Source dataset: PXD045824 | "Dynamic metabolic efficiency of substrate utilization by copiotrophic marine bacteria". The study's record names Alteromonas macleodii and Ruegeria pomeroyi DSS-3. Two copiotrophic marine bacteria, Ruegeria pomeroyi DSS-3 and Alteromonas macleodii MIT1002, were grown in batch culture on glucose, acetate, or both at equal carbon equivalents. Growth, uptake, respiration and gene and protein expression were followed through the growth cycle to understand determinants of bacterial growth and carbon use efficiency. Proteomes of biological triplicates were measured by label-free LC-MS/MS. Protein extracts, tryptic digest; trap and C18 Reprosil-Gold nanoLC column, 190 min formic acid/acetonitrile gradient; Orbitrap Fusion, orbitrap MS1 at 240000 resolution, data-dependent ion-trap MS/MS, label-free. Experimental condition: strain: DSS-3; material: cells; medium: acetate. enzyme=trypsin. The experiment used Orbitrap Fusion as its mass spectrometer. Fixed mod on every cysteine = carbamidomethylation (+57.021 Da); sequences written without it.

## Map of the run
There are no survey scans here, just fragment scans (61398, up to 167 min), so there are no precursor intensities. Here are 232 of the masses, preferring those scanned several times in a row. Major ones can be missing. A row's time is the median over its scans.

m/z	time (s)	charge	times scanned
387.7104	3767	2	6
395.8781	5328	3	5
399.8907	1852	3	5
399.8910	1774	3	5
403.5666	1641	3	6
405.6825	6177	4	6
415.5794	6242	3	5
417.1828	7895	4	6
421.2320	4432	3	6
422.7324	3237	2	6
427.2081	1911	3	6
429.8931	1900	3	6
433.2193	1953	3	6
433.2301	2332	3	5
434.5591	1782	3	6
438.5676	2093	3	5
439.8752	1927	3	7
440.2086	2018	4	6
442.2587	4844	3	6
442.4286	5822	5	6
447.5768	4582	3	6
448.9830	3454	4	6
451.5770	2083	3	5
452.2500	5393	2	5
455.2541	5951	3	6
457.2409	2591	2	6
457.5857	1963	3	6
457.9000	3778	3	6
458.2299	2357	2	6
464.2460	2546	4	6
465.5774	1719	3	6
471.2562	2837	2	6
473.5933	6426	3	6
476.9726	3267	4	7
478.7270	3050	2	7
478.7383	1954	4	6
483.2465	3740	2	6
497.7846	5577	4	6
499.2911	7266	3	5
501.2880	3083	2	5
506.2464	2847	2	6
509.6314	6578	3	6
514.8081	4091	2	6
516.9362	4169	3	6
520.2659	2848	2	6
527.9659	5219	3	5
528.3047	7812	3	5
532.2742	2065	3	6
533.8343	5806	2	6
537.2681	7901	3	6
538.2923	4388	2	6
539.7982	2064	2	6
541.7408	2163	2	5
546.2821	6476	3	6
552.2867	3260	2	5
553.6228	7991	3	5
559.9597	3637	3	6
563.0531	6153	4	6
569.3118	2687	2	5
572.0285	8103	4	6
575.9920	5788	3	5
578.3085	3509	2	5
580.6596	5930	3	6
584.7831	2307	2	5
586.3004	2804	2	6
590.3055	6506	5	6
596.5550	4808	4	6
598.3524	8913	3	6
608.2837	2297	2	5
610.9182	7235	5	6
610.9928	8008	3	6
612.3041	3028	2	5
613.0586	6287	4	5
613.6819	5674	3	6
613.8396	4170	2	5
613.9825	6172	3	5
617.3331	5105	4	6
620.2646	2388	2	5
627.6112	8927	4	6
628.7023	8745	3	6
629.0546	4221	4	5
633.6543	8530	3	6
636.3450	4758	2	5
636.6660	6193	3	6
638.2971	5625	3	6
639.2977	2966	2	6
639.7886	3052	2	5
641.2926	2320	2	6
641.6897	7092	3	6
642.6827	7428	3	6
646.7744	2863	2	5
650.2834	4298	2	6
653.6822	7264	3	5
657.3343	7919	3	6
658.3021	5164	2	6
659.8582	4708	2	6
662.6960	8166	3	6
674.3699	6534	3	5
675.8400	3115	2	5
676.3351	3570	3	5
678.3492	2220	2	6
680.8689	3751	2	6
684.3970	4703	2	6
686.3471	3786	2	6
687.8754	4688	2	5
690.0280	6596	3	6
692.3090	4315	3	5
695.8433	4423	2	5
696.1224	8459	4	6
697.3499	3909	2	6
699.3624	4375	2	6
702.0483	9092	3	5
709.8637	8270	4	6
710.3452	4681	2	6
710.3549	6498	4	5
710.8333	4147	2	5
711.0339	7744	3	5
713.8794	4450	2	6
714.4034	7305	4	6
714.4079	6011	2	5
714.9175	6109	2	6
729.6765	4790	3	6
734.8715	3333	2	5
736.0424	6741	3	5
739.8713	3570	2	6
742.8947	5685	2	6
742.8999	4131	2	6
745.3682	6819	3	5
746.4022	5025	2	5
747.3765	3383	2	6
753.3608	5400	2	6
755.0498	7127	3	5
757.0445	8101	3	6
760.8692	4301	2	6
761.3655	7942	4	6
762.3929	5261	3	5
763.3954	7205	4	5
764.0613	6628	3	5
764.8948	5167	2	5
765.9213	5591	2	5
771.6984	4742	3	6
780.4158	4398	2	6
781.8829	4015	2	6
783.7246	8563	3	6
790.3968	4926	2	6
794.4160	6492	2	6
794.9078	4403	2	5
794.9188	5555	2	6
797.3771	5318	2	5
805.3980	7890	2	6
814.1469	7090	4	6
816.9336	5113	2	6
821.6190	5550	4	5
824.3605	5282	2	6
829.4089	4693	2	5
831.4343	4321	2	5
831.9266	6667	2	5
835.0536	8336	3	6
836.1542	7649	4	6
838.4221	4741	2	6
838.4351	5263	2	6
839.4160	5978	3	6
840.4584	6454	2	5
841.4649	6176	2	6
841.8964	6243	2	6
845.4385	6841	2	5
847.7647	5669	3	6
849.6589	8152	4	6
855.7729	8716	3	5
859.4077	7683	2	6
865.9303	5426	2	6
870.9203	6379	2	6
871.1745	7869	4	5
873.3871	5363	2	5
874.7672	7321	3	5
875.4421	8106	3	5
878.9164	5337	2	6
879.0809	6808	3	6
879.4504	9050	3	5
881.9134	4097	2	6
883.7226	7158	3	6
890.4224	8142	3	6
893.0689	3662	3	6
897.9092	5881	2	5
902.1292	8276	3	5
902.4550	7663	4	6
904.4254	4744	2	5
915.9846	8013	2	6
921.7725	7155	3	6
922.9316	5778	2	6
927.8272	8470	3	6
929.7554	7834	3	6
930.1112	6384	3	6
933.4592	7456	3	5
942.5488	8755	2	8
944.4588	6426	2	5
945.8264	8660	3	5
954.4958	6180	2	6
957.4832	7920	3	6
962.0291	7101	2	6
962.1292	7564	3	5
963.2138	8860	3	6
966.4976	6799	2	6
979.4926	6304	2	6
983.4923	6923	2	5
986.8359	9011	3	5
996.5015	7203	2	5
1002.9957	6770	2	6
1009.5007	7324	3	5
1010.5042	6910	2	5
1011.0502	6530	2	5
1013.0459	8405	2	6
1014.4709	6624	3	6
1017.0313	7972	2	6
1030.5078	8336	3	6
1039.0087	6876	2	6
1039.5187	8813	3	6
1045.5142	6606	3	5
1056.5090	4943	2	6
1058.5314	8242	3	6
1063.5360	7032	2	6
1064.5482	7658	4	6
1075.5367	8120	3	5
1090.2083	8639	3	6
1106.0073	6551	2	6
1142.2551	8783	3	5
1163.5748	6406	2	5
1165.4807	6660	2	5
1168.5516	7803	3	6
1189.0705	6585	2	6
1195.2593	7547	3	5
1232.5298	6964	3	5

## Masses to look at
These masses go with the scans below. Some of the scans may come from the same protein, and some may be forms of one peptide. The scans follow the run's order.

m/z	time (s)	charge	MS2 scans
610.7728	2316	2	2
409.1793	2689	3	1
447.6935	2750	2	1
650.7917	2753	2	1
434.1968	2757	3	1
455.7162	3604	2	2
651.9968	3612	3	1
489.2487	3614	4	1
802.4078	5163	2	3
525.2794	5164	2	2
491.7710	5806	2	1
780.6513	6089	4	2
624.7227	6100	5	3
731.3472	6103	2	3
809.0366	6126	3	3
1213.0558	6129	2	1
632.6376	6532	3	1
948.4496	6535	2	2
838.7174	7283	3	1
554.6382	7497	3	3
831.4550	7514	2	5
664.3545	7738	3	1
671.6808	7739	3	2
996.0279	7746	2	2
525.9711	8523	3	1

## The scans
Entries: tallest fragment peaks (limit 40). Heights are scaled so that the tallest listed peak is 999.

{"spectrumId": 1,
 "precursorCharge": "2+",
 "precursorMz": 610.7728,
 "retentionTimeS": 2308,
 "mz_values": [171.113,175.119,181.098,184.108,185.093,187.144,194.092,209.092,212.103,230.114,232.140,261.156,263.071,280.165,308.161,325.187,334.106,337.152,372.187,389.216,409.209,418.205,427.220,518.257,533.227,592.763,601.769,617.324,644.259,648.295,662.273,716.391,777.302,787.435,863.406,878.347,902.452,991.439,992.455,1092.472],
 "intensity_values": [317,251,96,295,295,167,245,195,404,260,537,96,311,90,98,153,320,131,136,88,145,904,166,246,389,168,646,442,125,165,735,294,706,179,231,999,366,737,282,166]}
Assigned peaks: 878.347 y8; 418.205 y4; 991.439 y9; 662.273 y6; 777.302 y7; 601.769 precursor-H2O++; 232.140 y2; 212.103 b2-H2O; 533.227 y5; 230.114 b2; 175.119 y1; 427.220 b4-NH3; 1092.472 y10; 325.187 b3-H2O; 644.259 y6-H2O
Matches:
1. QTLTDEDGEGR: 0.99

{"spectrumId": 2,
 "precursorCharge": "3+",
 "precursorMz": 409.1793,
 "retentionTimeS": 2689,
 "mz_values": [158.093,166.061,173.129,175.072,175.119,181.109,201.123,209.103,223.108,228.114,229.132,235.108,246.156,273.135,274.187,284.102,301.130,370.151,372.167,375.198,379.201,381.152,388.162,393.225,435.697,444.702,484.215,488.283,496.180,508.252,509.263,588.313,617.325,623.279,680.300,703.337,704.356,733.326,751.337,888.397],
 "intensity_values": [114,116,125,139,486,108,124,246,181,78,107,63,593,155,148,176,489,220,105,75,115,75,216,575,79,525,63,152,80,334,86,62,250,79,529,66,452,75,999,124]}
Assigned peaks: 751.337 y7; 246.156 y2; 393.225 y3; 680.300 y6; 444.702 y8++; 301.130 internal YH; 175.119 y1; 508.252 y4; 209.103 internal HA; 370.151 internal SYH-H2O; 388.162 internal SYH; 273.135 internal YH-CO; 175.072 b2; 888.397 y8; 158.093 y1-NH3; 181.109 internal HA-CO; 229.132 y2-NH3; 372.167 internal YHA; 623.279 y5; 435.697 y8-H2O++; 733.326 y7-H2O; 381.152 internal HAGD
Matches:
1. SSYHAGDDFAR: 0.99

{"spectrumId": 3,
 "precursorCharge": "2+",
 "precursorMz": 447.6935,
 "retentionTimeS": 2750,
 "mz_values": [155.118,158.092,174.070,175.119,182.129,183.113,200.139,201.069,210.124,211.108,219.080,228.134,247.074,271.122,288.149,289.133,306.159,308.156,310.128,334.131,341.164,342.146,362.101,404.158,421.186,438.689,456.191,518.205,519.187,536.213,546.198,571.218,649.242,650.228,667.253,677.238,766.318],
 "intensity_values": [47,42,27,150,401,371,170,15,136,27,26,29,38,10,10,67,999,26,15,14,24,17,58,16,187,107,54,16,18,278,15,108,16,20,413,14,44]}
Assigned peaks: 306.159 y2; 667.253 y5; 536.213 y4; 421.186 y3; 200.139 a2; 175.119 y1; 210.124 b2-H2O; 571.218 b5-H2O; 438.689 precursor-H2O++; 289.133 y2-NH3; 362.101 internal MDD; 456.191 b4-H2O; 766.318 y6; 158.092 y1-NH3; 247.074 internal MD; 228.134 b2; 211.108 b2-NH3; 219.080 internal MD-CO; 341.164 b3-H2O; 650.228 y5-NH3; 519.187 y4-NH3; 342.146 b3-NH3; 518.205 y4-H2O; 404.158 y3-NH3; 649.242 y5-H2O; 334.131 y5++; 288.149 y2-H2O
Matches:
1. QVMDDMR: 0.99

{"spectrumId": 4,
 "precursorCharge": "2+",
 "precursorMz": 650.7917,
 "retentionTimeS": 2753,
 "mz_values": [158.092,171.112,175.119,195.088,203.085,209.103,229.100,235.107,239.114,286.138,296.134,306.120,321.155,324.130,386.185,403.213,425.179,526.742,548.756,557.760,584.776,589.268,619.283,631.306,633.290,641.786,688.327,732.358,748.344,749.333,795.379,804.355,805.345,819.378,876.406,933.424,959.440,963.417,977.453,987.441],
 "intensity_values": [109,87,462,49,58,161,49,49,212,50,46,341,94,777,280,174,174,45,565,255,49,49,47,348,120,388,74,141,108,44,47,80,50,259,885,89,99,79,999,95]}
Assigned peaks: 977.453 y9; 876.406 y8; 324.130 b3; 548.756 y10-H2O++; 175.119 y1; 641.786 precursor-H2O++; 631.306 y5; 306.120 b3-H2O; 386.185 y3-NH3; 819.378 y7; 557.760 y10++; 239.114 internal HT; 403.213 y3; 425.179 b4; 209.103 internal AH; 732.358 y6; 158.092 y1-NH3; 959.440 y9-H2O; 286.138 internal STP; 229.100 internal PM; 296.134 a3
Matches:
1. DAHTGSTPMPMR: 0.99

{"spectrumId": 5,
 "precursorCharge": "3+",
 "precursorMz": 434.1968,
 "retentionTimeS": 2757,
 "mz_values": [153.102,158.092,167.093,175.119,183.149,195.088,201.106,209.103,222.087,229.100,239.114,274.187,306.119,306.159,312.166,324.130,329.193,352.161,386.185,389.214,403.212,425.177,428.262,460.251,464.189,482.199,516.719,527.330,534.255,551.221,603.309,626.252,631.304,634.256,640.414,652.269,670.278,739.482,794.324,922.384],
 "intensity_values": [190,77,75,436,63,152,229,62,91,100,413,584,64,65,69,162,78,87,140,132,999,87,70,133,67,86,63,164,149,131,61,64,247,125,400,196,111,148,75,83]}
Same neutral mass as scan 4, in a different charge state and at about the same time. Recurring here: that scan's b3, b4, y1, y3 and y5.
Assigned peaks: 403.212 y3; 175.119 y1; 239.114 internal HT; 631.304 y5; 201.106 internal PM-CO; 652.269 b7-H2O; 324.130 b3; 534.255 y4; 386.185 y3-NH3; 551.221 b6-H2O; 670.278 b7; 229.100 internal PM; 425.177 b4; 482.199 b5; 158.092 y1-NH3; 464.189 b5-H2O; 306.159 y2; 306.119 b3-H2O; 209.103 internal AH
Matches:
1. DAHTGSTPMPMR: 0.99

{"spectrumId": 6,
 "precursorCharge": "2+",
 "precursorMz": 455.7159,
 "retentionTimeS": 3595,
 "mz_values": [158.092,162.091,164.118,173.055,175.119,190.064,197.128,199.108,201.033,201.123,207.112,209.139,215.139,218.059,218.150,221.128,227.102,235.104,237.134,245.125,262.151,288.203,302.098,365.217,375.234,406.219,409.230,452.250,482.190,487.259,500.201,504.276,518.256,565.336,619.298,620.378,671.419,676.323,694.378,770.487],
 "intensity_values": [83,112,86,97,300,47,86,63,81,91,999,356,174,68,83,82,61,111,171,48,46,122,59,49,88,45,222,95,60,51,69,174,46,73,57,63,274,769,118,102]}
Assigned peaks: 207.112 a2; 676.323 y6; 175.119 y1; 504.276 y4; 235.104 b2; 173.055 internal GD; 201.123 internal LS; 375.234 y3; 158.092 y1-NH3; 302.098 internal GDE; 619.298 y5; 245.125 y2-NH3; 262.151 y2
Matches:
1. SFGDELSR: 0.99

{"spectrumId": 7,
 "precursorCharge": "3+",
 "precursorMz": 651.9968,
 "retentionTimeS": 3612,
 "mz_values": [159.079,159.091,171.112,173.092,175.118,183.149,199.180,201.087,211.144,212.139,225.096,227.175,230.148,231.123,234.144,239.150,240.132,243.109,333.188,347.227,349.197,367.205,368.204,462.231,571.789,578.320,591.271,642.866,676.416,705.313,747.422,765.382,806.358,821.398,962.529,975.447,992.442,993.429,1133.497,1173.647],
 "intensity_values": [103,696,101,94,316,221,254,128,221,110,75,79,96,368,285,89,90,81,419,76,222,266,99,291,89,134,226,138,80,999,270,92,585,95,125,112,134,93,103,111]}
Assigned peaks: 705.313 y6; 159.091 imm(W); 806.358 y7; 333.188 y3; 175.118 y1; 462.231 y4; 367.205 b3; 591.271 y5; 349.197 b3-H2O; 183.149 internal PI-CO; 211.144 internal PI; 992.442 y8; 962.529 b9; 212.139 b2-H2O; 171.112 internal VA; 230.148 b2; 173.092 internal AT; 676.416 b6
Matches:
1. TKHPIVATNWTNEEGTR: 0.99

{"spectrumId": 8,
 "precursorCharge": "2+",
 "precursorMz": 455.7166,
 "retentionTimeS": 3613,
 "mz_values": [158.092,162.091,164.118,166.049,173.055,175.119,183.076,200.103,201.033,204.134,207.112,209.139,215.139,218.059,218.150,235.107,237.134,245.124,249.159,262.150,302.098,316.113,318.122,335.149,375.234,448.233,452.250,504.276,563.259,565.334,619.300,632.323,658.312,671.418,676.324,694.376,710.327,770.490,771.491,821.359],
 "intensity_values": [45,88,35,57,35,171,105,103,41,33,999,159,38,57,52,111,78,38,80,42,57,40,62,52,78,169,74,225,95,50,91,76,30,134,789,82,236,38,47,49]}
Same precursor as scan 6 and at about the same time. The peaks in common include scan 6's b2, y1, y2, y3, y4, y5 and y6.
Assigned peaks: 207.112 a2; 676.324 y6; 504.276 y4; 175.119 y1; 235.107 b2; 619.300 y5; 375.234 y3; 302.098 internal GDE; 158.092 y1-NH3; 262.150 y2; 245.124 y2-NH3; 173.055 internal GD; 658.312 y6-H2O
Matches:
1. SFGDELSR: 0.99

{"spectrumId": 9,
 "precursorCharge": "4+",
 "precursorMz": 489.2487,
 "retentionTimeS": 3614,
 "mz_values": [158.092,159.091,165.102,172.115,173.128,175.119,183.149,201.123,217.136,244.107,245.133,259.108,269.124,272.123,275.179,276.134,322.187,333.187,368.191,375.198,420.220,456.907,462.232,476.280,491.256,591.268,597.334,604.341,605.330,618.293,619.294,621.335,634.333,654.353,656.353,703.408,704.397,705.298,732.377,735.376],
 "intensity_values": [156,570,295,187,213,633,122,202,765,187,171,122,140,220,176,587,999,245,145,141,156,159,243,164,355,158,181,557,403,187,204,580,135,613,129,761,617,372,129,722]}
Same neutral mass as scan 7, at another charge and at about the same time. Recurring here: that scan's y1, y3, y4 and y5.
Assigned peaks: 175.119 y1; 159.091 imm(W); 333.187 y3; 462.232 y4; 591.268 y5; 158.092 y1-NH3
Matches:
1. TKHPIVATNWTNEEGTR: 0.90

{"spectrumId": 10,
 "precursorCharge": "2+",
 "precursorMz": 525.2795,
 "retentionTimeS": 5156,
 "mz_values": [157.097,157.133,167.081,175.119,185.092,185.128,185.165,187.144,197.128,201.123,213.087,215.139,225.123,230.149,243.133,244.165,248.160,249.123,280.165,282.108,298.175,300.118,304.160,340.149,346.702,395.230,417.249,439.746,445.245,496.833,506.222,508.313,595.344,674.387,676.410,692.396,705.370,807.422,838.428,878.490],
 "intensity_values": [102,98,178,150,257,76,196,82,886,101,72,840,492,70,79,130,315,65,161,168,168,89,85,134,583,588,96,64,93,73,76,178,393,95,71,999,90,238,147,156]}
Assigned peaks: 692.396 y6; 215.139 a2; 395.230 y3; 346.702 y6++; 225.123 b2-H2O; 595.344 y5; 248.160 y2; 185.092 internal PS; 807.422 y7; 167.081 internal PS-H2O; 508.313 y4; 282.108 internal DPS-H2O; 298.175 y5++; 340.149 b3-H2O; 157.097 internal PS-CO; 201.123 internal SI; 674.387 y6-H2O; 445.245 internal PSIF; 300.118 internal DPS; 243.133 b2; 213.087 internal DP; 230.149 y2-H2O; 249.123 internal FT
Matches:
1. ELDPSIFTK: 0.99

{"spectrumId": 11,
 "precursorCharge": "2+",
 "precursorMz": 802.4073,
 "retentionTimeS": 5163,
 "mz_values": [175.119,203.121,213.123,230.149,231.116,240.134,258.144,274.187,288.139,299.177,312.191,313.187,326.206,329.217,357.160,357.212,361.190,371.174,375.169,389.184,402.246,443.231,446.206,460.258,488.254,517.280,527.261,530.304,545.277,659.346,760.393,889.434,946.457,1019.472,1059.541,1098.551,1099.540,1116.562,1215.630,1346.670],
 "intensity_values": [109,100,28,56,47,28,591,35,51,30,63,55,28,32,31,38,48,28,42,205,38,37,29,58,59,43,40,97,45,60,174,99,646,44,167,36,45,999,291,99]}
Assigned peaks: 1116.562 y10; 946.457 y8; 258.144 b3; 1215.630 y11; 389.184 b4; 760.393 y6; 1059.541 y9; 175.119 y1; 203.121 internal MV-CO; 1346.670 y12; 889.434 y7; 530.304 y4; 659.346 y5; 488.254 b5; 460.258 a5; 230.149 a3; 288.139 internal MVG; 361.190 a4; 231.116 internal MV; 1099.540 y10-NH3; 545.277 b6; 517.280 a6; 527.261 b6-H2O; 402.246 y3; 1098.551 y10-H2O; 274.187 y2; 240.134 b3-H2O; 371.174 b4-H2O
Matches:
1. SGIMVGLGETEQQVR: 0.99

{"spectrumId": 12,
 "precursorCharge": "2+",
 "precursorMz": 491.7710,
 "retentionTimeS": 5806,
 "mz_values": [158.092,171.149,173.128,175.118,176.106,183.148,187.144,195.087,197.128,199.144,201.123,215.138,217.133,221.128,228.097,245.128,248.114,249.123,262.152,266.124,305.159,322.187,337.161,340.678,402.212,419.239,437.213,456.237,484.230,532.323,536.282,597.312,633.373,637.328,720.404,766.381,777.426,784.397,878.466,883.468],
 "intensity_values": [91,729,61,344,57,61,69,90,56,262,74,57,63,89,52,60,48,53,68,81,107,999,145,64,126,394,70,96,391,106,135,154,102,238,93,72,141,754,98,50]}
Assigned peaks: 322.187 y2; 784.397 y6; 171.149 a2; 175.118 y1; 199.144 b2; 637.328 y5; 536.282 y4; 305.159 y2-NH3; 158.092 y1-NH3; 221.128 internal FT-CO; 201.123 internal TV; 766.381 y6-H2O; 437.213 y3; 173.128 internal TV-CO; 249.123 internal FT; 883.468 y7
Matches:
1. VVFTVDFR: 0.99
Likely also present: HGAAFLTGSTLPFR/3 at m/z 492.26, with 195.087 b2; 266.124 b3; 337.161 b4; 419.239 y3; 484.230 b5; 532.323 y4; 597.312 b6; 633.373 y5; 720.404 y6; 777.426 y7; 878.466 y8

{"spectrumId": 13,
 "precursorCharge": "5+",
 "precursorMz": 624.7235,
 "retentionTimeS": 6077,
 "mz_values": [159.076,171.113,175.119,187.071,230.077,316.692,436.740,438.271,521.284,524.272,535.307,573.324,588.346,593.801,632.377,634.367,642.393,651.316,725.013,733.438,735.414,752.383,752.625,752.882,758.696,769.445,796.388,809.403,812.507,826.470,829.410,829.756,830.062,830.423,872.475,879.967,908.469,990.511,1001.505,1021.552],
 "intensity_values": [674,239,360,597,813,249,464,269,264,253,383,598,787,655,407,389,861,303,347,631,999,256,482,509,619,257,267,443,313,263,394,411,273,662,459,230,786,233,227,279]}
Assigned peaks: 735.414 y6; 230.077 internal DGG; 588.346 y5; 159.076 internal AD-CO; 593.801 y11++; 733.438 b7; 758.696 y21+++; 187.071 internal AD; 436.740 y7++; 872.475 y7; 829.410 y23+++; 634.367 b6; 175.119 y1; 725.013 y20+++; 651.316 y12++; 796.388 y22+++; 171.113 b2
Matches:
1. LGLNHVVITSVDRDDLADGGAEHFAQTIR: 0.90

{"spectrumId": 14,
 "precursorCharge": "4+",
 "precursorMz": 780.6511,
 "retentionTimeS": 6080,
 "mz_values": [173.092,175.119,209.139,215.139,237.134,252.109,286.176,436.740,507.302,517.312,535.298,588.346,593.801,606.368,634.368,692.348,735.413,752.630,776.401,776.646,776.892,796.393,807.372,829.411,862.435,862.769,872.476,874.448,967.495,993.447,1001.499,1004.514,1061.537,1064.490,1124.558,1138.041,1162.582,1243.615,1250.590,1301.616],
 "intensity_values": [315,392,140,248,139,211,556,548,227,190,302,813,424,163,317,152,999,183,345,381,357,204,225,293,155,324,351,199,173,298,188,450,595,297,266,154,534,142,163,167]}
Same neutral mass as scan 13, in a different charge state and at about the same time. The peaks in common include scan 13's y1, y5, y6, y7, y7++, y11++, y22+++ and y23+++.
Assigned peaks: 735.413 y6; 588.346 y5; 436.740 y7++; 593.801 y11++; 175.119 y1; 776.646 precursor-NH3++++ isotope; 776.892 precursor-NH3++++ 2nd isotope; 872.476 y7; 776.401 precursor-NH3++++; 862.769 y24+++ isotope; 634.368 b6; 535.298 b5; 829.411 y23+++; 1124.558 b22++; 215.139 internal IT; 507.302 a5; 252.109 internal NH; 796.393 y22+++; 517.312 y4; 967.495 b18++; 1301.616 y12; 606.368 a6; 862.435 y24+++; 1243.615 y23++; 209.139 internal HV-CO; 237.134 internal HV
Matches:
1. LGLNHVVITSVDRDDLADGGAEHFAQTIR: 0.90

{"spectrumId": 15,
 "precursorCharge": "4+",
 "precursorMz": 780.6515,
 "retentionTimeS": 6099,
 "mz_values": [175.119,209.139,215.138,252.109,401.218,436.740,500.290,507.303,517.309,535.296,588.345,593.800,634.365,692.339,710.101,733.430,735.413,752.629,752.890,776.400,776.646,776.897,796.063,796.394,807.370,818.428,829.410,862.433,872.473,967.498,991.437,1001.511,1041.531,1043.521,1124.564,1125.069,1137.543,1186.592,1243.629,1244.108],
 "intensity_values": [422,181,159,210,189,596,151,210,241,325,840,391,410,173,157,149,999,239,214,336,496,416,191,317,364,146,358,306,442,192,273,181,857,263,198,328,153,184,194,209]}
The same precursor as scan 14 and at about the same time. Shared peaks include that scan's y6, y7, y7++, y11++, y22+++, y23++, y23+++ and y24+++.
Assigned peaks: 735.413 y6; 588.345 y5; 436.740 y7++; 776.646 precursor-NH3++++ isotope; 872.473 y7; 175.119 y1; 776.897 precursor-NH3++++ 2nd isotope; 634.365 b6; 593.800 y11++; 829.410 y23+++; 776.400 precursor-NH3++++; 1125.069 b22++ isotope; 535.296 b5; 796.394 y22+++; 862.433 y24+++; 517.309 y4; 252.109 internal NH; 507.303 a5; 1124.564 b22++; 1243.629 y23++; 967.498 b18++; 1186.592 y11; 1001.511 y8; 215.138 internal IT; 1137.543 y21++; 733.430 b7
Matches:
1. LGLNHVVITSVDRDDLADGGAEHFAQTIR: 0.90

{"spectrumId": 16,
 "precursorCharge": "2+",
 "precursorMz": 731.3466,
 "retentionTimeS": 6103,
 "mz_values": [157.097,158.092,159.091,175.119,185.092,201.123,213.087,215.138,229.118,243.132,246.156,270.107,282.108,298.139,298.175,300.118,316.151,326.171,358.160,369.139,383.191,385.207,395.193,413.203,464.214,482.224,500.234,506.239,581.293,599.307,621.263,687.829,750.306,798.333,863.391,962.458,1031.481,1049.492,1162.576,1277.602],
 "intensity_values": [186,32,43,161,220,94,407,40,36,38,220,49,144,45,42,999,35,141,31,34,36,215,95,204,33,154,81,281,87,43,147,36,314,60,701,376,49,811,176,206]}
Assigned peaks: 300.118 b3; 1049.492 y9; 863.391 y7; 213.087 internal PD; 962.458 y8; 750.306 y6; 506.239 y4; 185.092 b2; 246.156 y2; 385.207 a4; 1277.602 y11; 413.203 b4; 157.097 a2; 1162.576 y10; 175.119 y1; 482.224 b5-H2O; 621.263 y5; 282.108 b3-H2O; 326.171 internal PDL; 395.193 b4-H2O; 201.123 internal LS; 581.293 b6-H2O; 500.234 b5; 1031.481 y9-H2O; 298.139 internal DLS-H2O; 599.307 b6; 215.138 internal IE-CO; 243.132 internal IE; 229.118 internal DL; 687.829 y12++; 316.151 internal DLS; 158.092 y1-NH3; 358.160 internal IED
Matches:
1. SPDLSVIEDMEAR: 0.99

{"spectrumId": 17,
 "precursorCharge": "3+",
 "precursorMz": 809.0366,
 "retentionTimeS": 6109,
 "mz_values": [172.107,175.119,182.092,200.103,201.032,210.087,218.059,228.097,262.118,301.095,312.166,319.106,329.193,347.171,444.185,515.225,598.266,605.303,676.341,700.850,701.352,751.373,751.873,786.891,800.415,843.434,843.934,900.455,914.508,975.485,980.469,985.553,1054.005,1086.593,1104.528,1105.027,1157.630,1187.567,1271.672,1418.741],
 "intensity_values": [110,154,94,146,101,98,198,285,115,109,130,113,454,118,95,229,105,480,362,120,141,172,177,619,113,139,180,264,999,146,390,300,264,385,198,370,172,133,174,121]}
Assigned peaks: 786.891 y15++; 605.303 y5; 329.193 y3; 980.469 y18++; 1105.027 y20++ isotope; 676.341 y6; 900.455 y17++; 1054.005 y19++; 218.059 b2; 1104.528 y20++; 843.934 y16++ isotope; 751.873 y14++ isotope; 751.373 y14++; 175.119 y1; 975.485 y9; 701.352 y13++ isotope; 843.434 y16++; 1187.567 y11; 312.166 y3-NH3; 700.850 y13++; 319.106 b3; 301.095 b3-H2O
Matches:
1. GCTFCNIATGRPDALDAFEPGR: 0.99
Likely also present: QAFNATAPVLPGFER/2 at m/z 809.42, with 200.103 b2; 347.171 b3; 914.508 y8; 1086.593 y10; 1157.630 y11; 1271.672 y12; 1418.741 y13

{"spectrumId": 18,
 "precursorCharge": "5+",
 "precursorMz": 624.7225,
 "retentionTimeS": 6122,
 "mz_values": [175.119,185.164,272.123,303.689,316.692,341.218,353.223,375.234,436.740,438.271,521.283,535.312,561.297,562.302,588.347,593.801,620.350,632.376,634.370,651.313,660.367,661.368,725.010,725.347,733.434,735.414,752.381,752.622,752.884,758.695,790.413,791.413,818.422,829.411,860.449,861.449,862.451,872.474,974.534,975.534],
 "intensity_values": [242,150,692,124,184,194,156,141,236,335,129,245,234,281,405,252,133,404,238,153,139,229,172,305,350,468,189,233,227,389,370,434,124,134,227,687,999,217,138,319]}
Same neutral mass as scan 15, at another charge and at about the same time. Shared peaks include scan 15's b7, y1, y5, y6, y7, y7++, y11++ and y23+++.
Assigned peaks: 735.414 y6; 588.347 y5; 758.695 y21+++; 733.434 b7; 725.347 y20+++ isotope; 593.801 y11++; 175.119 y1; 634.370 b6; 436.740 y7++; 872.474 y7; 725.010 y20+++; 651.313 y12++; 829.411 y23+++
Matches:
1. LGLNHVVITSVDRDDLADGGAEHFAQTIR: 0.90

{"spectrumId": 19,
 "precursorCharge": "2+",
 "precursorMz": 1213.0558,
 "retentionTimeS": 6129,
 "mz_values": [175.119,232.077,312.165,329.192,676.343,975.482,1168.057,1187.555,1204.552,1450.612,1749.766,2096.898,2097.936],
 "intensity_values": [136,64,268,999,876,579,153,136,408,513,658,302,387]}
Same neutral mass as scan 17, at another charge and at about the same time. The peaks in common include that scan's y1, y3, y6, y9 and y11.
Assigned peaks: 329.192 y3; 676.343 y6; 1749.766 b16; 975.482 y9; 1450.612 b13; 1204.552 precursor-NH3++; 2096.898 b19; 312.165 y3-NH3; 175.119 y1; 1187.555 y11
Matches:
1. GCTFCNIATGRPDALDAFEPGR: 0.60

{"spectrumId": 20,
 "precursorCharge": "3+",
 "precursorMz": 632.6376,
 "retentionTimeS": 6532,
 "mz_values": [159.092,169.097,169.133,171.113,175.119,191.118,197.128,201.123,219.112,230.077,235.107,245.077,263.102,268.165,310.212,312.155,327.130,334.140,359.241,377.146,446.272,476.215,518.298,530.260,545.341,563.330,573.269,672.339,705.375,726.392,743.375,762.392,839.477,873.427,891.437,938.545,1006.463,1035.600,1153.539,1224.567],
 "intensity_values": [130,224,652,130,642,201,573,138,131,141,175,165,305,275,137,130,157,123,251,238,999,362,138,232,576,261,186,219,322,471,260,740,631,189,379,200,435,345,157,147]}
Assigned peaks: 446.272 y4; 762.392 y7; 169.133 internal PV-CO; 175.119 y1; 545.341 y5; 197.128 internal PV; 1006.463 y9; 891.437 y8; 476.215 b5; 705.375 y6; 263.102 internal FD; 268.165 internal PVA; 743.375 b8; 359.241 y3; 377.146 internal GGFD; 530.260 internal PVAFD; 672.339 b7; 191.118 internal AF-CO; 873.427 y8-H2O; 573.269 b6; 235.107 internal FD-CO; 245.077 internal DE; 1153.539 y10; 1224.567 y11; 219.112 internal AF; 312.155 internal DPV; 171.113 internal VA; 334.140 internal AFD
Matches:
1. VGGFDPVAFDEGCVSAIR: 0.99

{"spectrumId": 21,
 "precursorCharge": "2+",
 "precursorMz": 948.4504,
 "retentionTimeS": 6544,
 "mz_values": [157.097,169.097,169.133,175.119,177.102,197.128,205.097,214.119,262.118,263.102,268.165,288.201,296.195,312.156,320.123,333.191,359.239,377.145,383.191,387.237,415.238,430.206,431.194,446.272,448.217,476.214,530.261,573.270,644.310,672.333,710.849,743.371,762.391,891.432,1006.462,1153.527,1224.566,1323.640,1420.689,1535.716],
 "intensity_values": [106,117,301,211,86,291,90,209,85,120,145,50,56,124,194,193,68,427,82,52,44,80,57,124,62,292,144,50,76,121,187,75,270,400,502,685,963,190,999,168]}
The same neutral mass as scan 20, at another charge and at about the same time. The peaks in common include that scan's y1, y3, y4, y7, y8, y9, y10 and y11.
Assigned peaks: 1420.689 y13; 1224.566 y11; 1153.527 y10; 1006.462 y9; 377.145 internal GGFD; 891.432 y8; 169.133 internal PV-CO; 476.214 b5; 197.128 internal PV; 762.391 y7; 175.119 y1; 214.119 b3; 320.123 internal GFD; 1323.640 y12; 710.849 y13++; 1535.716 y14; 268.165 internal PVA; 530.261 internal PVAFD; 446.272 y4; 312.156 internal DPV; 672.333 b7; 263.102 internal FD; 157.097 b2; 205.097 internal GF; 177.102 internal GF-CO; 262.118 internal GGF; 383.191 internal DPVA; 743.371 b8; 359.239 y3; 448.217 a5; 573.270 b6; 288.201 y2
Matches:
1. VGGFDPVAFDEGCVSAIR: 0.99

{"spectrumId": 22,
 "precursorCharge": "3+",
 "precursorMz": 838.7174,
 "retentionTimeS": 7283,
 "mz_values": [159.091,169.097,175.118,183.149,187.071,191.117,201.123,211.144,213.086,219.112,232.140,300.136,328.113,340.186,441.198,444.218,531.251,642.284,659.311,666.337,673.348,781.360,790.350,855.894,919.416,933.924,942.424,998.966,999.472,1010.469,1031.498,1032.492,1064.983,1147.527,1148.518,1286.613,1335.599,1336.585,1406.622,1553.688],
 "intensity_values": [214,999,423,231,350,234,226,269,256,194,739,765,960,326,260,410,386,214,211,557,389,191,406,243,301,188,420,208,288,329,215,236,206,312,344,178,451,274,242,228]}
Assigned peaks: 300.136 internal PAM; 666.337 y5; 175.118 y1; 942.424 y17++; 1010.469 y8; 1147.527 y9; 999.472 y18++ isotope; 1406.622 y12; 191.117 a2; 1553.688 y13; 159.091 imm(W); 998.966 y18++; 219.112 b2; 781.360 y6
Matches:
1. FAPAMLSSGVFAGMHTQDWAYAR: 0.90

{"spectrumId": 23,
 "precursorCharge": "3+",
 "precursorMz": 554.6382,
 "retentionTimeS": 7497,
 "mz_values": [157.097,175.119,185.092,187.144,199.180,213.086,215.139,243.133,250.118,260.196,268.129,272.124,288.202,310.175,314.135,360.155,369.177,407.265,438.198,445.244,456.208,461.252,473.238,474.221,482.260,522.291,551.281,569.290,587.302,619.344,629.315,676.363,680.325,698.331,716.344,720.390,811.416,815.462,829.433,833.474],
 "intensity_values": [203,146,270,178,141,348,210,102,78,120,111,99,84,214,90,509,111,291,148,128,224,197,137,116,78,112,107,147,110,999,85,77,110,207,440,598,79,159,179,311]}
Assigned peaks: 619.344 y5; 720.390 y6; 360.155 internal PDF; 716.344 b7; 213.086 internal PD; 833.474 y7; 407.265 y3; 185.092 b2; 456.208 b5-H2O; 310.175 y5++; 215.139 internal TI; 698.331 b7-H2O; 157.097 a2; 829.433 b8; 187.144 internal TI-CO; 815.462 y7-H2O; 569.290 b6-H2O; 473.238 internal PDFL; 260.196 y2; 474.221 b5; 522.291 y4; 587.302 b6; 243.133 internal IE; 272.124 b3; 314.135 internal TPD; 629.315 internal PSTTIE; 811.416 b8-H2O
Matches:
1. SPSTTIEILTPDFLK: 0.99

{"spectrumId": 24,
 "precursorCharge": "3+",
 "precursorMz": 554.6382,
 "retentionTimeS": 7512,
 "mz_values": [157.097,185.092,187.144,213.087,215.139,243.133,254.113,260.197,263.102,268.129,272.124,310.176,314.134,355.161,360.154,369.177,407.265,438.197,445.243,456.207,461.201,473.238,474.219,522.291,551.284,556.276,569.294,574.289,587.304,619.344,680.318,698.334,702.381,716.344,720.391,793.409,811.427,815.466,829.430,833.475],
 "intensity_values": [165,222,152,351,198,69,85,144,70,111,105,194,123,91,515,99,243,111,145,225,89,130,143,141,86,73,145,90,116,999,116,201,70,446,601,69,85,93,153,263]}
Same precursor as scan 23 and at about the same time. The peaks in common include that scan's b8, y2, y3, y4, y5, y5++, y6 and y7.
Assigned peaks: 619.344 y5; 720.391 y6; 360.154 internal PDF; 716.344 b7; 213.087 internal PD; 833.475 y7; 407.265 y3; 456.207 b5-H2O; 185.092 b2; 698.334 b7-H2O; 215.139 internal TI; 310.176 y5++; 157.097 a2; 829.430 b8; 187.144 internal TI-CO; 569.294 b6-H2O; 260.197 y2; 474.219 b5; 522.291 y4; 473.238 internal PDFL; 314.134 internal TPD; 587.304 b6; 272.124 b3; 815.466 y7-H2O; 355.161 b4-H2O; 461.201 internal TPDF; 254.113 b3-H2O; 702.381 y6-H2O; 263.102 internal DF; 243.133 internal IE
Matches:
1. SPSTTIEILTPDFLK: 0.99

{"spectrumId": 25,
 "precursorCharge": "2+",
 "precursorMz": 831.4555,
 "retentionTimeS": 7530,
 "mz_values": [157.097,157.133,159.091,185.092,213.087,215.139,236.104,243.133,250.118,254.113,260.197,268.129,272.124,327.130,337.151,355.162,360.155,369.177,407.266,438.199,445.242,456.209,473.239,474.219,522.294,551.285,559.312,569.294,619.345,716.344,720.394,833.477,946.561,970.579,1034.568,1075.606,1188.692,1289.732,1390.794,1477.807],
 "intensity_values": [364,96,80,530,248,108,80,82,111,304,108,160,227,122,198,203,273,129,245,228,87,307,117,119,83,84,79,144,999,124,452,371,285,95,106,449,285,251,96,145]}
Same neutral mass as scan 23, at another charge. Shared peaks include that scan's b5, b7, y2, y3, y4, y5, y6 and y7.
Assigned peaks: 619.345 y5; 185.092 b2; 720.394 y6; 1075.606 y9; 833.477 y7; 157.097 a2; 456.209 b5-H2O; 254.113 b3-H2O; 1188.692 y10; 946.561 y8; 360.155 internal PDF; 1289.732 y11; 213.087 internal PD; 407.266 y3; 272.124 b3; 355.162 b4-H2O; 1477.807 y13; 569.294 b6-H2O; 716.344 b7; 474.219 b5; 473.239 internal PDFL; 215.139 internal TI; 260.197 y2; 1390.794 y12; 522.294 y4; 243.133 internal IE
Matches:
1. SPSTTIEILTPDFLK: 0.99

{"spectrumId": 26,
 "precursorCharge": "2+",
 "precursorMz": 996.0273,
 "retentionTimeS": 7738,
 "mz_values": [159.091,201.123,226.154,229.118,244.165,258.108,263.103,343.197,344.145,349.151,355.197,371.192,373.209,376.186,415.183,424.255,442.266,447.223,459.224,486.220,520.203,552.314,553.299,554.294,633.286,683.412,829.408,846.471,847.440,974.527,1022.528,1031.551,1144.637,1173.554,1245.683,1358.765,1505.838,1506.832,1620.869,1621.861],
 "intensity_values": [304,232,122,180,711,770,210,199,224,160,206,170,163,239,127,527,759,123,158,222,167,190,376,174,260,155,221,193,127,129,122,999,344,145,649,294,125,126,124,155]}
Assigned peaks: 1031.551 y9; 258.108 b3; 442.266 y4; 244.165 y2; 1245.683 y11; 424.255 y4-H2O; 553.299 y5-NH3; 1144.637 y10; 1358.765 y12; 633.286 b6; 376.186 internal IDF; 201.123 internal DI-CO; 344.145 internal DID; 486.220 b5; 829.408 b8-H2O; 263.103 internal DF; 343.197 a4; 846.471 y7; 552.314 y5-H2O; 229.118 internal DI; 371.192 b4; 349.151 internal GQY; 683.412 y6; 1621.861 y14 isotope; 974.527 y8; 415.183 internal ADID; 1506.832 y13 isotope; 1505.838 y13; 1620.869 y14; 226.154 y2-H2O
Matches:
1. AADIDFLTIGQYLQPTPK: 0.99

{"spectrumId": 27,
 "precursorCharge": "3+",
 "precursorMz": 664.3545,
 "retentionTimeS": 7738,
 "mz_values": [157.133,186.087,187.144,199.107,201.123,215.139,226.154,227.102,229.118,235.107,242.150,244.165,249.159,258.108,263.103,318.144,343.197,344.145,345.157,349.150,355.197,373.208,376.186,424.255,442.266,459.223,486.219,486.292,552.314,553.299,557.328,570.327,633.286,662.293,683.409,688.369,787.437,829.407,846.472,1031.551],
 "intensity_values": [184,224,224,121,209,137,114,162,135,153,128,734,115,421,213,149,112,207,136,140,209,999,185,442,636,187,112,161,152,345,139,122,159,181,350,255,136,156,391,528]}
The same neutral mass as scan 26, in a different charge state and at about the same time. The peaks in common include that scan's b3, b5, b6, y2, y4, y6, y7 and y9.
Assigned peaks: 244.165 y2; 442.266 y4; 1031.551 y9; 424.255 y4-H2O; 258.108 b3; 846.472 y7; 683.409 y6; 553.299 y5-NH3; 187.144 internal LT-CO; 186.087 internal GQ; 263.103 internal DF; 201.123 internal DI-CO; 344.145 internal DID; 376.186 internal IDF; 633.286 b6; 829.407 b8-H2O; 235.107 internal DF-CO; 552.314 y5-H2O; 349.150 internal GQY; 215.139 internal LT; 229.118 internal DI; 242.150 internal LQ; 570.327 y5; 199.107 internal PT; 226.154 y2-H2O; 486.219 b5
Matches:
1. AADIDFLTIGQYLQPTPK: 0.99

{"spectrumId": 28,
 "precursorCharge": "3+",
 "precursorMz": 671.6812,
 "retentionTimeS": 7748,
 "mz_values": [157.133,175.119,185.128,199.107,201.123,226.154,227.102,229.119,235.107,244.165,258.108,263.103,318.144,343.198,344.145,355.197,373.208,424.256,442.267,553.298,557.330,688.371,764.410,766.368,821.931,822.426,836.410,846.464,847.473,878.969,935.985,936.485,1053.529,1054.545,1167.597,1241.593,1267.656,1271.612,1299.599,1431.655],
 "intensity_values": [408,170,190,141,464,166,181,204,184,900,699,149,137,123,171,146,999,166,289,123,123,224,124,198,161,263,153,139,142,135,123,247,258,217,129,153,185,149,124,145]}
Assigned peaks: none made
Matches: no confident match

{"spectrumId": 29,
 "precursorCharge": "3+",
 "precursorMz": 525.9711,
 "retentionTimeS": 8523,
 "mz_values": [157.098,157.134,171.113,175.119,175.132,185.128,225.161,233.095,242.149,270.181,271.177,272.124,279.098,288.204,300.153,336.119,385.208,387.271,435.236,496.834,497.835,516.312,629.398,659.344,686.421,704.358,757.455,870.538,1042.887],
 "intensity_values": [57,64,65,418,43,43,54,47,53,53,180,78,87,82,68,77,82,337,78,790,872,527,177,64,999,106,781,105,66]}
Assigned peaks: 686.421 y6; 757.455 y7; 516.312 y4; 175.119 y1; 387.271 y3; 271.177 y2-NH3; 629.398 y5; 704.358 b7; 870.538 y8; 279.098 b2; 288.204 y2; 385.208 internal DGVL; 272.124 internal DGV; 336.119 b3; 300.153 internal GLE; 171.113 internal LG; 157.134 internal LA-CO; 157.098 internal GV; 270.181 internal GVL; 242.149 internal LAG; 185.128 internal LA
Matches:
1. YDGVLGVLAGLEVIR selected as M+2: 0.99

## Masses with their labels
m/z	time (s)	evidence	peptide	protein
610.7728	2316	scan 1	QTLTDEDGEGR	Amidase, hydantoinase/carbamoylase family (Q5LSI7)
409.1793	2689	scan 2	SSYHAGDDFAR	lipA
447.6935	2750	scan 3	QVMDDMR	lipA
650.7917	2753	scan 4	DAHTGSTPMPMR	Amidase, hydantoinase/carbamoylase family (Q5LSI7)
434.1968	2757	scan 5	DAHTGSTPMPMR	Amidase, hydantoinase/carbamoylase family (Q5LSI7)
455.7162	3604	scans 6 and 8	SFGDELSR	Amidase, hydantoinase/carbamoylase family (Q5LSI7)
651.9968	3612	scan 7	TKHPIVATNWTNEEGTR	Amidase, hydantoinase/carbamoylase family (Q5LSI7)
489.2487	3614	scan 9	TKHPIVATNWTNEEGTR	Amidase, hydantoinase/carbamoylase family (Q5LSI7)
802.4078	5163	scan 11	SGIMVGLGETEQQVR	lipA
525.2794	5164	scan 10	ELDPSIFTK	lipA
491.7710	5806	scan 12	VVFTVDFR	Amidase, hydantoinase/carbamoylase family (Q5LSI7)
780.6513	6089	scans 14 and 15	LGLNHVVITSVDRDDLADGGAEHFAQTIR	lipA
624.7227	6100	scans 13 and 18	LGLNHVVITSVDRDDLADGGAEHFAQTIR	lipA
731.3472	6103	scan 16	SPDLSVIEDMEAR	Amidase, hydantoinase/carbamoylase family (Q5LSI7)
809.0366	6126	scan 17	GCTFCNIATGRPDALDAFEPGR	lipA
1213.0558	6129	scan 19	GCTFCNIATGRPDALDAFEPGR (uncertain)	lipA, if the peptide is right
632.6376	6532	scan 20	VGGFDPVAFDEGCVSAIR	Amidase, hydantoinase/carbamoylase family (Q5LSI7)
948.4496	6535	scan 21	VGGFDPVAFDEGCVSAIR	Amidase, hydantoinase/carbamoylase family (Q5LSI7)
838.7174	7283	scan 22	FAPAMLSSGVFAGMHTQDWAYAR	Amidase, hydantoinase/carbamoylase family (Q5LSI7)
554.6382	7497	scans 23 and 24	SPSTTIEILTPDFLK	lipA
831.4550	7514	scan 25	SPSTTIEILTPDFLK	lipA
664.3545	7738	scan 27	AADIDFLTIGQYLQPTPK	lipA
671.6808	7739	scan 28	no label	-
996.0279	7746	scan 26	AADIDFLTIGQYLQPTPK	lipA
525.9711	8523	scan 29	YDGVLGVLAGLEVIR selected as M+2	Amidase, hydantoinase/carbamoylase family (Q5LSI7)

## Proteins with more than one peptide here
- Scans 1, 4, 5, 6, 7, 8, 9, 12, 16, 20, 21, 22 and 29: 9 peptides of Amidase, hydantoinase/carbamoylase family (SPO1781, Q5LSI7). These scans cover residues 36-46, 97-111, 120-159, 166-173, 228-239, 285-305 and 326-343 of its 416 residues.
- Scans 2, 3, 10, 11, 13, 14, 15, 17, 18, 23, 24, 25, 26 and 27: 8 peptides of Lipoyl synthase (lipA, Q5LRM3). These scans cover residues 84-105, 113-141, 147-161, 210-258 and 294-304 of its 316 residues. Scan 19 may belong here too.